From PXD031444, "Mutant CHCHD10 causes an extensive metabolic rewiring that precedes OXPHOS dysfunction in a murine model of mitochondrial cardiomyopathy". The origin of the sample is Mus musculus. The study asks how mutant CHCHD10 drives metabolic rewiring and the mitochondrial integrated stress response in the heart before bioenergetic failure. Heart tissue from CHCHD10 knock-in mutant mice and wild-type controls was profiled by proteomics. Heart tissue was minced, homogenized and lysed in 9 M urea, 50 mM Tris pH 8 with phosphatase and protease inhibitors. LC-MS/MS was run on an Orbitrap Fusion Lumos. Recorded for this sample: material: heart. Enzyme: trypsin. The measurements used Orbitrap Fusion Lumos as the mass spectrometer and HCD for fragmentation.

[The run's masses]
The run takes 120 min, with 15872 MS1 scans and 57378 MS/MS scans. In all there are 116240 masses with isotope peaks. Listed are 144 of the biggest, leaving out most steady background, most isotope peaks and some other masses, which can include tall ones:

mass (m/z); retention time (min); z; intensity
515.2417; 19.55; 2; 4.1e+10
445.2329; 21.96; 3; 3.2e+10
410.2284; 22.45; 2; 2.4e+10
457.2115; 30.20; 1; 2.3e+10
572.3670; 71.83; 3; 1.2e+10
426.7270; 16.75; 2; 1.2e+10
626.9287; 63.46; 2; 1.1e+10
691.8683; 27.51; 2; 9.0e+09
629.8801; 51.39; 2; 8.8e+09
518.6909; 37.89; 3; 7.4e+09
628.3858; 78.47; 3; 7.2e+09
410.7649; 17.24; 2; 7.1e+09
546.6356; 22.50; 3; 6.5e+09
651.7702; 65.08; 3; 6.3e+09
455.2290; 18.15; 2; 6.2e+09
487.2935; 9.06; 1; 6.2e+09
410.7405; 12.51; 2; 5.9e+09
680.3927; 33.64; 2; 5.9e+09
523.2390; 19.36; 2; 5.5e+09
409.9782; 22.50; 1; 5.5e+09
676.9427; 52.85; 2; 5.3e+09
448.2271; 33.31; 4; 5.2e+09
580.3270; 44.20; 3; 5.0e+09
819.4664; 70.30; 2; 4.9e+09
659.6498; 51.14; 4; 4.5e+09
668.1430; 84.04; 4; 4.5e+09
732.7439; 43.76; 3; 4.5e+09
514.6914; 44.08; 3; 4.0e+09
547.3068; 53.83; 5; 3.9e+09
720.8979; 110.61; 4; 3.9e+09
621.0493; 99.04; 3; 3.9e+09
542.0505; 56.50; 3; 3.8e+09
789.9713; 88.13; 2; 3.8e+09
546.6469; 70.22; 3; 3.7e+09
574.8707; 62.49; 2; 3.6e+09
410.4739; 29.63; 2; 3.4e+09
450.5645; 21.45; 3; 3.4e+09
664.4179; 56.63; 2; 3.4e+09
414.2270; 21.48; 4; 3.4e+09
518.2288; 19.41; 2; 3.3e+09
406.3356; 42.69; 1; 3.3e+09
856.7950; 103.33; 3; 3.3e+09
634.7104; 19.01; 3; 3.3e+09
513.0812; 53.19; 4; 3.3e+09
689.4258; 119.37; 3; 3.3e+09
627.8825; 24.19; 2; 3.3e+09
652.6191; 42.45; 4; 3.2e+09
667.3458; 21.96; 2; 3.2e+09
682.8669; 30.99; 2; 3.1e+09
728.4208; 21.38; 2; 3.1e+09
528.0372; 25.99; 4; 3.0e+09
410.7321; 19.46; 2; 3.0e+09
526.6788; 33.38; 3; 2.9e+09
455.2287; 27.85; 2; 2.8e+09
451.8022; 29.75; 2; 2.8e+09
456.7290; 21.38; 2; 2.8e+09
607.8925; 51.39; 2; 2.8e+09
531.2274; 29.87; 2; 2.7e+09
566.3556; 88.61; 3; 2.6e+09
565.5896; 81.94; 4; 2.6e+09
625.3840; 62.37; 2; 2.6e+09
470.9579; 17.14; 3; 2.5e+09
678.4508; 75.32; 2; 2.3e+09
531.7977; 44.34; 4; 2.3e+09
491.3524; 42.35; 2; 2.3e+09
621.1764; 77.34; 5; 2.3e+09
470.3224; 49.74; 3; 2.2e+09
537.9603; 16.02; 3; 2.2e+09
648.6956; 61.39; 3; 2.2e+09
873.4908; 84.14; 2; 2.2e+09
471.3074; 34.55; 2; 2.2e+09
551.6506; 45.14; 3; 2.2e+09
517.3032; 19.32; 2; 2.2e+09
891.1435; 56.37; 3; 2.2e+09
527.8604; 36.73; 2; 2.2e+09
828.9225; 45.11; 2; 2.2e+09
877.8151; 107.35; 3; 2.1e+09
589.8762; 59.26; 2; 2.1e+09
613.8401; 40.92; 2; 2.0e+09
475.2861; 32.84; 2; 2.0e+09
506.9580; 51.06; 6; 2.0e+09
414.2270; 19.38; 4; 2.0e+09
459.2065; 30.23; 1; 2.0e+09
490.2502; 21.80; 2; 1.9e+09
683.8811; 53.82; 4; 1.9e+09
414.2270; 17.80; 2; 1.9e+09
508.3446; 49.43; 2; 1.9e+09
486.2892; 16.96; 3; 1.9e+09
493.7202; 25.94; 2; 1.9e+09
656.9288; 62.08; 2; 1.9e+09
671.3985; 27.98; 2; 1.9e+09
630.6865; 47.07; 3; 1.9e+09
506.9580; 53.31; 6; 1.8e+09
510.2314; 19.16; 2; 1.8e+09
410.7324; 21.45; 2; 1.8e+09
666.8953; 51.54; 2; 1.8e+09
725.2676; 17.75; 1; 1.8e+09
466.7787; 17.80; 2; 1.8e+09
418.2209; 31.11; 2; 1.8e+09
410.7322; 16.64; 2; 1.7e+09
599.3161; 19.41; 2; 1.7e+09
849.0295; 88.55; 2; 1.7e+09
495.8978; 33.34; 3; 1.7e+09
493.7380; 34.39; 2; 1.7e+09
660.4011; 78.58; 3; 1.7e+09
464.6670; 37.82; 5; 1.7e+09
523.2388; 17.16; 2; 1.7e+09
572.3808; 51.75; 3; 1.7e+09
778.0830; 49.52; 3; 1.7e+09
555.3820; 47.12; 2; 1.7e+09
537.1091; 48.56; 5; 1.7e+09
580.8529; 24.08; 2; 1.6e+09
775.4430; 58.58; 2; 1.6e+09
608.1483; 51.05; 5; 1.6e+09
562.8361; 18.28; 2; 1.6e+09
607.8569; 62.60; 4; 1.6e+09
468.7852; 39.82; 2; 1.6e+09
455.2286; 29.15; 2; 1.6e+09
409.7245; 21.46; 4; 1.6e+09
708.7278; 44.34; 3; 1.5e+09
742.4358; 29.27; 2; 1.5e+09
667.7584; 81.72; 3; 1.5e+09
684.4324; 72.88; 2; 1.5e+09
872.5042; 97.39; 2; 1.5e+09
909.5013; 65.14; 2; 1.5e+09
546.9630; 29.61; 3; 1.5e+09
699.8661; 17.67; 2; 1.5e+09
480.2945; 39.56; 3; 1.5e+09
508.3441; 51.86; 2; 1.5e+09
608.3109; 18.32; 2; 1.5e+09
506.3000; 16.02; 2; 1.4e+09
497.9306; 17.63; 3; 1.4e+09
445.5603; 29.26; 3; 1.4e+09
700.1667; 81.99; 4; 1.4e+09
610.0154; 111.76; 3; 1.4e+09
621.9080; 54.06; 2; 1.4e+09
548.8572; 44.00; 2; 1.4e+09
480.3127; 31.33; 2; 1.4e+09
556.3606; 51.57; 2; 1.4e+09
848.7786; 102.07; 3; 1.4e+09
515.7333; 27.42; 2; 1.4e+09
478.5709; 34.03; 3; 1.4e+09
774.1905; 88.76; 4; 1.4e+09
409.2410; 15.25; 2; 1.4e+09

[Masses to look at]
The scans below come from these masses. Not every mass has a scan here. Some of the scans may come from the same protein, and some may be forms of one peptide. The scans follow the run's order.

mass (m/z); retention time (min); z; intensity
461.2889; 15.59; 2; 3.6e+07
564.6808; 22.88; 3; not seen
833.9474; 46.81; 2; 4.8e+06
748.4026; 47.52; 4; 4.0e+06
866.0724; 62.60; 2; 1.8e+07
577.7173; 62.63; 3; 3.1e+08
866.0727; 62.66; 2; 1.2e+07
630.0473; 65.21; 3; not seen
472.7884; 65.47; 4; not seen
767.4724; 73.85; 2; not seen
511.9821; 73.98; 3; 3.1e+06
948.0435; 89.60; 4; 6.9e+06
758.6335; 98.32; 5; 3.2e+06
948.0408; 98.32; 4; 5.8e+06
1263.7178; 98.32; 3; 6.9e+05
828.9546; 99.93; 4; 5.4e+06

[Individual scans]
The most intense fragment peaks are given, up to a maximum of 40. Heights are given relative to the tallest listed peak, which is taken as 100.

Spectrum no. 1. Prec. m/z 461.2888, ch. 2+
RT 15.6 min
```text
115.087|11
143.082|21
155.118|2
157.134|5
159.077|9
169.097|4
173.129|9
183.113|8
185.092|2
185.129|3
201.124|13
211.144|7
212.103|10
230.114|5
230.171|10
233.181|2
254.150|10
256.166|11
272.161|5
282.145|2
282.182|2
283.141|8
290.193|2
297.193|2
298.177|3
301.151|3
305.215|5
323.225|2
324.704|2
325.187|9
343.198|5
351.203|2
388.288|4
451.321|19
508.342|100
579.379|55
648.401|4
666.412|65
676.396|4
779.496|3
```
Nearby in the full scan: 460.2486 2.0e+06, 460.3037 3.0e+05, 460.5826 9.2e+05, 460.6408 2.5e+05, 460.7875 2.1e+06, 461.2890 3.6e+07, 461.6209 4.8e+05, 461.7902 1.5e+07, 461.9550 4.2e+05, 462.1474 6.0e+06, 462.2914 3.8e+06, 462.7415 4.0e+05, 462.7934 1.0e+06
Fragment annotation:
* 451.321 = y1 +K[TMTpro]
* 508.342 = y2 +G
* 579.379 = y3 +A
* 666.412 = y4 +S
* 779.496 = y5 +L
* 143.082 = b2 +AA
* 256.166 = b3 +L
* 343.198 = b4 +S
* 648.401 = y4-H2O
* 324.704 = y4-H2O(2+)
* 325.187 = b4-H2O
* 115.087 = a2
* 157.134 = AL-CO internal
* 159.077 = SA internal
* 173.129 = LS-CO internal
* 183.113 = LS-H2O internal
* 185.129 = AL internal
* 201.124 = LS internal
* 254.150 = ALS-H2O internal
* 272.161 = ALS internal
* 305.215 = whole tag
Candidate: AALSAGK[TMTpro] 0.98
From: 3-ketoacyl-CoA thiolase, mitochondrial (Acaa2, Q8BWT1) (or a close relative)

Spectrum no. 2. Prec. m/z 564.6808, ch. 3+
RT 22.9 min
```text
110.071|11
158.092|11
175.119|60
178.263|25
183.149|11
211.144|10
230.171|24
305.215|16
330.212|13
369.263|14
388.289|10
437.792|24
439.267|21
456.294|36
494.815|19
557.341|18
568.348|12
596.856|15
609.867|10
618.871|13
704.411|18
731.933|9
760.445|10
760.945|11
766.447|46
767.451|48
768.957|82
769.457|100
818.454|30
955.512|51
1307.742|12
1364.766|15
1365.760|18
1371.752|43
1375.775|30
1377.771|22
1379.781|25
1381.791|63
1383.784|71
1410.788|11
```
Fragment annotation:
* 175.119 = y1 +R
* 456.294 = y4 +PLA
* 557.341 = y5 +T
* 704.411 = y6 +F
* 818.454 = y7 +N
* 955.512 = y8 +H
* 369.263 = b1(2+) +[TMTpro]-K[TMTpro]
* 437.792 = b2(2+) +H
* 494.815 = b3(2+) +N
* 568.348 = b4(2+) +F
* 618.871 = b5(2+) +T
* 158.092 = y1-NH3
* 439.267 = y4-NH3
* 609.867 = b5-H2O(2+)
* 110.071 = immonium H
* 305.215 = whole tag
Candidate: [TMTpro]-K[TMTpro]HNFTPLAR 0.99
From: 3-ketoacyl-CoA thiolase, mitochondrial (Acaa2, Q8BWT1)

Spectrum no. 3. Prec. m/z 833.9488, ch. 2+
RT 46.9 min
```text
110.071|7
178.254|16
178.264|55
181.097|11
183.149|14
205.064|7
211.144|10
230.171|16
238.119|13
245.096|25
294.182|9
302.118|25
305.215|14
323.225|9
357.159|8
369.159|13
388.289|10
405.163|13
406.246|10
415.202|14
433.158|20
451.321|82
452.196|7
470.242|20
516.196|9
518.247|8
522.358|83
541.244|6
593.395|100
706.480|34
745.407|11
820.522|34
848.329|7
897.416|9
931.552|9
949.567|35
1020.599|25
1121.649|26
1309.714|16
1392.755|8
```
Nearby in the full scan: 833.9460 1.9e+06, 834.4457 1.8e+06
Fragment annotation:
* 451.321 = y1 +K[TMTpro]
* 522.358 = y2 +A
* 593.395 = y3 +A
* 706.480 = y4 +L
* 820.522 = y5 +N
* 949.567 = y6 +E
* 1020.599 = y7 +A
* 1121.649 = y8 +T
* 1309.714 = y10 +GM
* 211.144 = b2 +LP
* 415.202 = b4 +M[Oxidation]G
* 931.552 = y6-H2O
* 1392.755 = y11-CH4SO
* 294.182 = b3-CH4SO
* 897.416 = b9-CH4SO
* 183.149 = a2
* 205.064 = M[Oxidation]G internal
* 245.096 = PM[Oxidation] internal
* 302.118 = PM[Oxidation]G internal
* 433.158 = PM[Oxidation]GM internal
* 305.215 = whole tag
Candidate: LPM[Oxidation]GMTAENLAAK[TMTpro] 0.98
From: 3-ketoacyl-CoA thiolase, mitochondrial (Acaa2, Q8BWT1)

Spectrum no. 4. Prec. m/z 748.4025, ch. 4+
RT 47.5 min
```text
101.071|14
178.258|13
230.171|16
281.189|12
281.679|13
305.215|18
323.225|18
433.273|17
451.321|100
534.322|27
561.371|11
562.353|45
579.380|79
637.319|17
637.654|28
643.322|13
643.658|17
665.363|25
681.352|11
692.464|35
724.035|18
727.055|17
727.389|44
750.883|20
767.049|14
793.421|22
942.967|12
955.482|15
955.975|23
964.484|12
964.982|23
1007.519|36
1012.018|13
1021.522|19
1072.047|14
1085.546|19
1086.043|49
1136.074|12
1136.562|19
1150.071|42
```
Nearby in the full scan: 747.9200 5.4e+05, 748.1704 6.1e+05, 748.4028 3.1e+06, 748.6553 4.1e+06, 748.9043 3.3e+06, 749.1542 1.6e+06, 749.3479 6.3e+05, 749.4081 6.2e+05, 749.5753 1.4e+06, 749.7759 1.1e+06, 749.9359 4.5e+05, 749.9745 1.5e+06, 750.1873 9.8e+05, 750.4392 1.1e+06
Fragment annotation:
* 451.321 = y1 +K[TMTpro]
* 579.380 = y2 +Q
* 692.464 = y3 +L
* 433.273 = b1 +[TMTpro]-Q
* 534.322 = b2 +T
* 665.363 = b3 +M
* 793.421 = b4 +Q
* 1007.519 = b6 +VD
* 1136.562 = b7 +E
* 637.319 = b8(2+) +H
* 750.883 = b10(2+) +AR
* 964.982 = b14(2+)
* 643.658 = b14(3+)
* 1021.522 = b15(2+) +L
* 681.352 = b15(3+)
* 1086.043 = b16(2+) +E
* 1150.071 = b17(2+) +Q
* 767.049 = b17(3+)
* 561.371 = y2-H2O
* 562.353 = y2-NH3
* 281.679 = y2-NH3(2+)
* 955.975 = b14-H2O(2+)
* 101.071 = immonium Q
* 305.215 = whole tag
Candidate: [TMTpro]-QTMQVDEHARPQ[Deamidated]TTLEQLQK[TMTpro] 0.85 or [TMTpro]-QTMQVDEHARPQTTLEQ[Deamidated]LQK[TMTpro] 0.05
The site of the modification is ambiguous.
From: 3-ketoacyl-CoA thiolase, mitochondrial (Acaa2, Q8BWT1)

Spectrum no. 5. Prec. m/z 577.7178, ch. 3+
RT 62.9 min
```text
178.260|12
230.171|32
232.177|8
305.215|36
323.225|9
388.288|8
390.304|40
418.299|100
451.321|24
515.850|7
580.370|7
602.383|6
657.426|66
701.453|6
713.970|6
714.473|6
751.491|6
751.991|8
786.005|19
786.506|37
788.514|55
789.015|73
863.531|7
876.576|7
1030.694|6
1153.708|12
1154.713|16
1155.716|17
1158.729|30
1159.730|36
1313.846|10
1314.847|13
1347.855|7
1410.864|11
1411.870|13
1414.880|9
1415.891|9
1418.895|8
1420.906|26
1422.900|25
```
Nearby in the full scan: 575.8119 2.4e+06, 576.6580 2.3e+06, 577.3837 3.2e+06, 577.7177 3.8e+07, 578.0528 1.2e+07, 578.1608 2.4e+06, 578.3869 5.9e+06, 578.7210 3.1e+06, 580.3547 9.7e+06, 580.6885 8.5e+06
Fragment annotation:
* 451.321 = y1 +K[TMTpro]
* 1030.694 = y3 +FK[TMTpro]
* 515.850 = y3(2+)
* 1313.846 = y6 +PSV
* 657.426 = y6(2+)
* 418.299 = b1 +[TMTpro]-L
* 602.383 = b3 +PS
* 701.453 = b4 +V
* 390.304 = a1
* 863.531 = PSVFK[TMTpro] internal
* 305.215 = whole tag
* 1314.847 = y6 isotope
Candidate: [TMTpro]-LPSVFK[TMTpro]K[TMTpro] 0.95
From: 3-ketoacyl-CoA thiolase, mitochondrial (Acaa2, Q8BWT1)

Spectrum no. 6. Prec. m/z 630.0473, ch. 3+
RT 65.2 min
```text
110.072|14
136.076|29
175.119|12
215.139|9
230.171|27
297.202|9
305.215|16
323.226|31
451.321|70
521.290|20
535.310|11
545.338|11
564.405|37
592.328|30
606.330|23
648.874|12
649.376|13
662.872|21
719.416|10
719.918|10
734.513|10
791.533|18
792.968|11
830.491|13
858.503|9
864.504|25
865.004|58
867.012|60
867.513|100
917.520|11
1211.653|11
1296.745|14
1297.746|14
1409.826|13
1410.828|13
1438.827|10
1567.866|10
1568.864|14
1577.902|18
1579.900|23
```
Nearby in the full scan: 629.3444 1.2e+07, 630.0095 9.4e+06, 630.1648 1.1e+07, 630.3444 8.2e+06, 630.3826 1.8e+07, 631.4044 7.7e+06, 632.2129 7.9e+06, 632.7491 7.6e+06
Fragment annotation:
* 451.321 = y1 +K[TMTpro]
* 564.405 = y2 +L
* 734.513 = y4 +GL
* 791.533 = y5 +G
* 1211.653 = b9
* 606.330 = b9(2+)
* 662.872 = b10(2+) +L
* 719.416 = b11(2+) +L
* 1409.826 = y11-H2O
* 545.338 = b2-NH3
* 917.520 = b6-NH3
* 136.076 = immonium Y
* 305.215 = whole tag
* 719.918 = b11(2+) isotope
* 1410.828 = y11-H2O isotope
Candidate: [TMTpro]-RTPFGAYGGLLK[TMTpro] 0.90
From: 3-ketoacyl-CoA thiolase, mitochondrial (Acaa2, Q8BWT1)

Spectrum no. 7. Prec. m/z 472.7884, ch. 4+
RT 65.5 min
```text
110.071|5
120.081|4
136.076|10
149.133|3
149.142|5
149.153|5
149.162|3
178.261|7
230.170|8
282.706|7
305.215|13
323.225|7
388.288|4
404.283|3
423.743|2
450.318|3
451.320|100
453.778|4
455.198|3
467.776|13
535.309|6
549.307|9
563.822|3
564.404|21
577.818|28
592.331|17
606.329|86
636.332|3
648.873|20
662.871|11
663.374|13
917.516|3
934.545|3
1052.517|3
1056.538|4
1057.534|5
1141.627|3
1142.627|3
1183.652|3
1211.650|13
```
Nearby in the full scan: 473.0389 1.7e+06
The same neutral mass as scan 6, in a different charge state and at about the same time. Shared peaks include scan 6's b9, b9(2+), b10(2+), y1 and y2.
Fragment annotation:
* 451.320 = y1 +K[TMTpro]
* 564.404 = y2 +L
* 282.706 = y2(2+)
* 934.545 = b6
* 467.776 = b6(2+)
* 549.307 = b7(2+) +Y
* 577.818 = b8(2+) +G
* 1211.650 = b9 +G
* 606.329 = b9(2+)
* 662.871 = b10(2+) +L
* 423.743 = b5-NH3(2+)
* 917.516 = b6-NH3
* 1183.652 = a9
* 120.081 = immonium F
* 136.076 = immonium Y
* 305.215 = whole tag
* 663.374 = b10(2+) isotope
Candidate: [TMTpro]-RTPFGAYGGLLK[TMTpro] 0.99
From: 3-ketoacyl-CoA thiolase, mitochondrial (Acaa2, Q8BWT1)

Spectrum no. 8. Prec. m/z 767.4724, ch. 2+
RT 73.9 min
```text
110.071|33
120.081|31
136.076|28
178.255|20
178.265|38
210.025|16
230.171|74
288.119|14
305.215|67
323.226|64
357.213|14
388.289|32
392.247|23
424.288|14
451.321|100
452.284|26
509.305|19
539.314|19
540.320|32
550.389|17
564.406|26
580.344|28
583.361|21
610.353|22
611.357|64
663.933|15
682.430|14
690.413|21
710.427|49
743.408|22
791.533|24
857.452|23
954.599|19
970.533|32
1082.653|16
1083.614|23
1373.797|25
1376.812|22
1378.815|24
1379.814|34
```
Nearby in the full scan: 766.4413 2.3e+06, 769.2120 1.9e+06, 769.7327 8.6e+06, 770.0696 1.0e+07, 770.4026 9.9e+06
Relative to scan 6, the neutral mass is about 354.19 Da lighter. Shared peaks include scan 6's y1, y2 and y5. Moved by the same mass: scan 6's b9 to 857.452 (b6 here).
Fragment annotation:
* 451.321 = y1 +K[TMTpro]
* 564.406 = y2 +L
* 791.533 = y5 +GGL
* 954.599 = y6 +Y
* 1082.653 = y8 +GA
* 452.284 = b1 +[TMTpro]-F
* 509.305 = b2 +G
* 580.344 = b3 +A
* 743.408 = b4 +Y
* 857.452 = b6 +GG
* 970.533 = b7 +L
* 1083.614 = b8 +L
* 424.288 = a1
* 120.081 = immonium F
* 136.076 = immonium Y
* 305.215 = whole tag
Candidate: [TMTpro]-FGAYGGLLK[TMTpro] 0.99
From: 3-ketoacyl-CoA thiolase, mitochondrial (Acaa2, Q8BWT1)

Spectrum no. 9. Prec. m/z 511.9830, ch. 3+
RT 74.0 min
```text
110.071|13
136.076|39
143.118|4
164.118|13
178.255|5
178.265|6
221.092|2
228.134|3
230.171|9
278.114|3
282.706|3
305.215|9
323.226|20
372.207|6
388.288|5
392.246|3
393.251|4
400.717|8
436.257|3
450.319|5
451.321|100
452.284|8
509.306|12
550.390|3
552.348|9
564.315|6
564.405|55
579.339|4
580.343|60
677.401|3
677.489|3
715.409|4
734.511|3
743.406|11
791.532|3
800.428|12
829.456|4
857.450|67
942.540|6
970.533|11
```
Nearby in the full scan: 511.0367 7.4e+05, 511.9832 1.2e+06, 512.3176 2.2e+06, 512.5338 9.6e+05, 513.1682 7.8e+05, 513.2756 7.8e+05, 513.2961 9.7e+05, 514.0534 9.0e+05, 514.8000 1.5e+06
The same neutral mass as scan 8, at another charge and at about the same time. The peaks in common include scan 8's b2, b3, b4, b6, b7, y1, y2 and y5.
Fragment annotation:
* 451.321 = y1 +K[TMTpro]
* 564.405 = y2 +L
* 282.706 = y2(2+)
* 677.489 = y3 +L
* 734.511 = y4 +G
* 791.532 = y5 +G
* 452.284 = b1 +[TMTpro]-F
* 509.306 = b2 +G
* 580.343 = b3 +A
* 743.406 = b4 +Y
* 800.428 = b5 +G
* 857.450 = b6 +G
* 970.533 = b7 +L
* 552.348 = a3
* 715.409 = a4
* 829.456 = a6
* 942.540 = a7
* 221.092 = YG internal
* 228.134 = GGL internal
* 278.114 = YGG internal
* 136.076 = immonium Y
* 305.215 = whole tag
Candidate: [TMTpro]-FGAYGGLLK[TMTpro] 0.99
From: 3-ketoacyl-CoA thiolase, mitochondrial (Acaa2, Q8BWT1)

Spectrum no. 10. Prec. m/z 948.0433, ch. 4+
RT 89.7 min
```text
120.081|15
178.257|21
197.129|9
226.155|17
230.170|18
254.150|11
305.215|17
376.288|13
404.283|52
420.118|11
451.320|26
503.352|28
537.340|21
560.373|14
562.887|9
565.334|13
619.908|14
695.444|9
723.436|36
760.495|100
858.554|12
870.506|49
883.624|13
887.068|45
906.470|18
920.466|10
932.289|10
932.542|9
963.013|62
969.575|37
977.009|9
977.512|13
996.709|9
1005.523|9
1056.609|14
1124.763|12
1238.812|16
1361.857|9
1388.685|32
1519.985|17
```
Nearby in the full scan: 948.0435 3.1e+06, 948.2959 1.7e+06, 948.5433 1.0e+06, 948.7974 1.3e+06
Fragment annotation:
* 451.320 = y1 +K[TMTpro]
* 883.624 = y2 +K[TMTpro]
* 996.709 = y3 +L
* 1124.763 = y5 +GA
* 562.887 = y5(2+)
* 1238.812 = y6 +N
* 619.908 = y6(2+)
* 1519.985 = y9 +PAI
* 760.495 = y9(2+)
* 858.554 = y11(2+) +PV
* 887.068 = y12(2+) +G
* 404.283 = b1 +[TMTpro]-V
* 503.352 = b2 +V
* 560.373 = b3 +G
* 723.436 = b4 +Y
* 870.506 = b5 +F
* 969.575 = b6 +V
* 1056.609 = b7 +S
* 1388.685 = b10 +GC[Carbamidomethyl]D
* 376.288 = a1
* 695.444 = a4
* 197.129 = PV internal
* 254.150 = GPV internal
* 420.118 = SGC[Carbamidomethyl]D internal
* 120.081 = immonium F
* 305.215 = whole tag
Candidate: [TMTpro]-VVGYFVSGC[Carbamidomethyl]DPTIM[Oxidation]GIGPVPAINGALK[TMTpro]K[TMTpro] 0.99
From: 3-ketoacyl-CoA thiolase, mitochondrial (Acaa2, Q8BWT1)

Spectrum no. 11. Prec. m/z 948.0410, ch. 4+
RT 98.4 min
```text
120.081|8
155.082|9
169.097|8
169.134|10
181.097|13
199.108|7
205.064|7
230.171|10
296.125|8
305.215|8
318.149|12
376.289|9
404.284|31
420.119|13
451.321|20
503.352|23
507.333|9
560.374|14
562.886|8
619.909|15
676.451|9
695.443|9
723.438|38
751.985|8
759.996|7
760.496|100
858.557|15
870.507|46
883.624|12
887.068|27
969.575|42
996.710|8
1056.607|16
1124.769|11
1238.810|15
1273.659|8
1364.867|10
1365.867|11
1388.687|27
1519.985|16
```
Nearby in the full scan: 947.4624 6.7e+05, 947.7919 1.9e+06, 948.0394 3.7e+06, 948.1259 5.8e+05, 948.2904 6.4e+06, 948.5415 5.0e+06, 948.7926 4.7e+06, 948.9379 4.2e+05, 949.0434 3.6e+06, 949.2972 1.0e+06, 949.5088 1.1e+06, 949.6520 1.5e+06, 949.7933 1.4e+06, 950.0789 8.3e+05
Same precursor as scan 10, but 9 min later. Shared peaks include that scan's y5, y5(2+), y6, y6(2+), y9, y9(2+), y11(2+) and y12(2+).
Fragment annotation:
* 451.321 = y1 +K[TMTpro]
* 883.624 = y2 +K[TMTpro]
* 996.710 = y3 +L
* 1124.769 = y5 +GA
* 562.886 = y5(2+)
* 1238.810 = y6 +N
* 619.909 = y6(2+)
* 676.451 = y7(2+) +I
* 1519.985 = y9 +PA
* 760.496 = y9(2+)
* 507.333 = y9(3+)
* 858.557 = y11(2+) +PV
* 887.068 = y12(2+) +G
* 404.284 = b1 +[TMTpro]-V
* 503.352 = b2 +V
* 560.374 = b3 +G
* 723.438 = b4 +Y
* 870.507 = b5 +F
* 969.575 = b6 +V
* 1056.607 = b7 +S
* 1273.659 = b9 +GC[Carbamidomethyl]
* 1388.687 = b10 +D
* 751.985 = y9-NH3(2+)
* 376.289 = a1
* 695.443 = a4
* 155.082 = GP internal
* 169.097 = PA internal
* 181.097 = PT-H2O internal
* 199.108 = PT internal
* 205.064 = M[Oxidation]G internal
* 318.149 = IM[Oxidation]G internal
* 420.119 = SGC[Carbamidomethyl]D internal
* 120.081 = immonium F
* 305.215 = whole tag
Candidate: [TMTpro]-VVGYFVSGC[Carbamidomethyl]DPTIM[Oxidation]GIGPVPAINGALK[TMTpro]K[TMTpro] 0.99
From: 3-ketoacyl-CoA thiolase, mitochondrial (Acaa2, Q8BWT1)

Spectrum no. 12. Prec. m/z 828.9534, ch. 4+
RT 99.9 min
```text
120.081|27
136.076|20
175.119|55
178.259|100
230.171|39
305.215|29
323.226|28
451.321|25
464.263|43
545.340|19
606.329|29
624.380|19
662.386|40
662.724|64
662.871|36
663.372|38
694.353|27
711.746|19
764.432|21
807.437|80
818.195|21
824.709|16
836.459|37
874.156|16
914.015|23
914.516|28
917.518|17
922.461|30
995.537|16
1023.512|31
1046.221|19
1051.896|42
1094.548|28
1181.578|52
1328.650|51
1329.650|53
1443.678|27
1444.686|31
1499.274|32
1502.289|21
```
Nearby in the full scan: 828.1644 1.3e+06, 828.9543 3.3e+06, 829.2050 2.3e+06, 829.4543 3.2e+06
Fragment annotation:
* 175.119 = y1 +R
* 464.263 = y4 +FAA
* 694.353 = y6 +TE
* 807.437 = y7 +L
* 922.461 = y8 +D
* 1023.512 = y9 +T
* 1094.548 = y10 +A
* 1181.578 = y11 +S
* 1328.650 = y12 +F
* 1443.678 = y13 +D
* 606.329 = b9(2+)
* 662.871 = b10(2+) +L
* 662.386 = b13(3+) +LK[TMTpro]D
* 545.340 = b2-NH3
* 917.518 = b6-NH3
* 120.081 = immonium F
* 136.076 = immonium Y
* 305.215 = whole tag
* 662.724 = b13(3+) isotope
* 663.372 = b10(2+) isotope
* 1329.650 = y12 isotope
* 1444.686 = y13 isotope
Candidate: [TMTpro]-RTPFGAYGGLLK[TMTpro]DFSATDLTEFAAR 0.99
From: 3-ketoacyl-CoA thiolase, mitochondrial (Acaa2, Q8BWT1)

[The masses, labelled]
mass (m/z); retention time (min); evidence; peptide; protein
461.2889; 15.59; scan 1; AALSAGK[TMTpro]; Acaa2 (or a close relative)
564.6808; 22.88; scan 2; [TMTpro]-K[TMTpro]HNFTPLAR; Acaa2
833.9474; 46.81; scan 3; LPM[Oxidation]GMTAENLAAK[TMTpro]; Acaa2
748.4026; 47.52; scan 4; [TMTpro]-QTMQVDEHARPQ[Deamidated]TTLEQLQK[TMTpro] (site uncertain); Acaa2
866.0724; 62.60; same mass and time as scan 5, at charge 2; [TMTpro]-LPSVFK[TMTpro]K[TMTpro]; Acaa2
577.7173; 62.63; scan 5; [TMTpro]-LPSVFK[TMTpro]K[TMTpro]; Acaa2
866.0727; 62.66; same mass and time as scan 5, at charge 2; [TMTpro]-LPSVFK[TMTpro]K[TMTpro]; Acaa2
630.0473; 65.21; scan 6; [TMTpro]-RTPFGAYGGLLK[TMTpro]; Acaa2
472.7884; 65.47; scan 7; [TMTpro]-RTPFGAYGGLLK[TMTpro]; Acaa2
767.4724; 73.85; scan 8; [TMTpro]-FGAYGGLLK[TMTpro]; Acaa2
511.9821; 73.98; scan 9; [TMTpro]-FGAYGGLLK[TMTpro]; Acaa2
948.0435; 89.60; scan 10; [TMTpro]-VVGYFVSGC[Carbamidomethyl]DPTIM[Oxidation]GIGPVPAINGALK[TMTpro]K[TMTpro]; Acaa2
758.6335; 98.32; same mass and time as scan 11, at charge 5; [TMTpro]-VVGYFVSGC[Carbamidomethyl]DPTIM[Oxidation]GIGPVPAINGALK[TMTpro]K[TMTpro]; Acaa2
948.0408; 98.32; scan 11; [TMTpro]-VVGYFVSGC[Carbamidomethyl]DPTIM[Oxidation]GIGPVPAINGALK[TMTpro]K[TMTpro]; Acaa2
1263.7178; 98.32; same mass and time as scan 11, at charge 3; [TMTpro]-VVGYFVSGC[Carbamidomethyl]DPTIM[Oxidation]GIGPVPAINGALK[TMTpro]K[TMTpro]; Acaa2
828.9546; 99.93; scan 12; [TMTpro]-RTPFGAYGGLLK[TMTpro]DFSATDLTEFAAR; Acaa2

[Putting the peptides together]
- Scans 1, 2, 3, 4, 5, 6, 7, 8, 9, 10, 11 and 12: 9 peptides of 3-ketoacyl-CoA thiolase, mitochondrial (Acaa2, Q8BWT1). These scans cover residues 14-45, 159-171, 215-241 and 270-306 of its 397 residues. 1 of the peptides could also come from a close relative.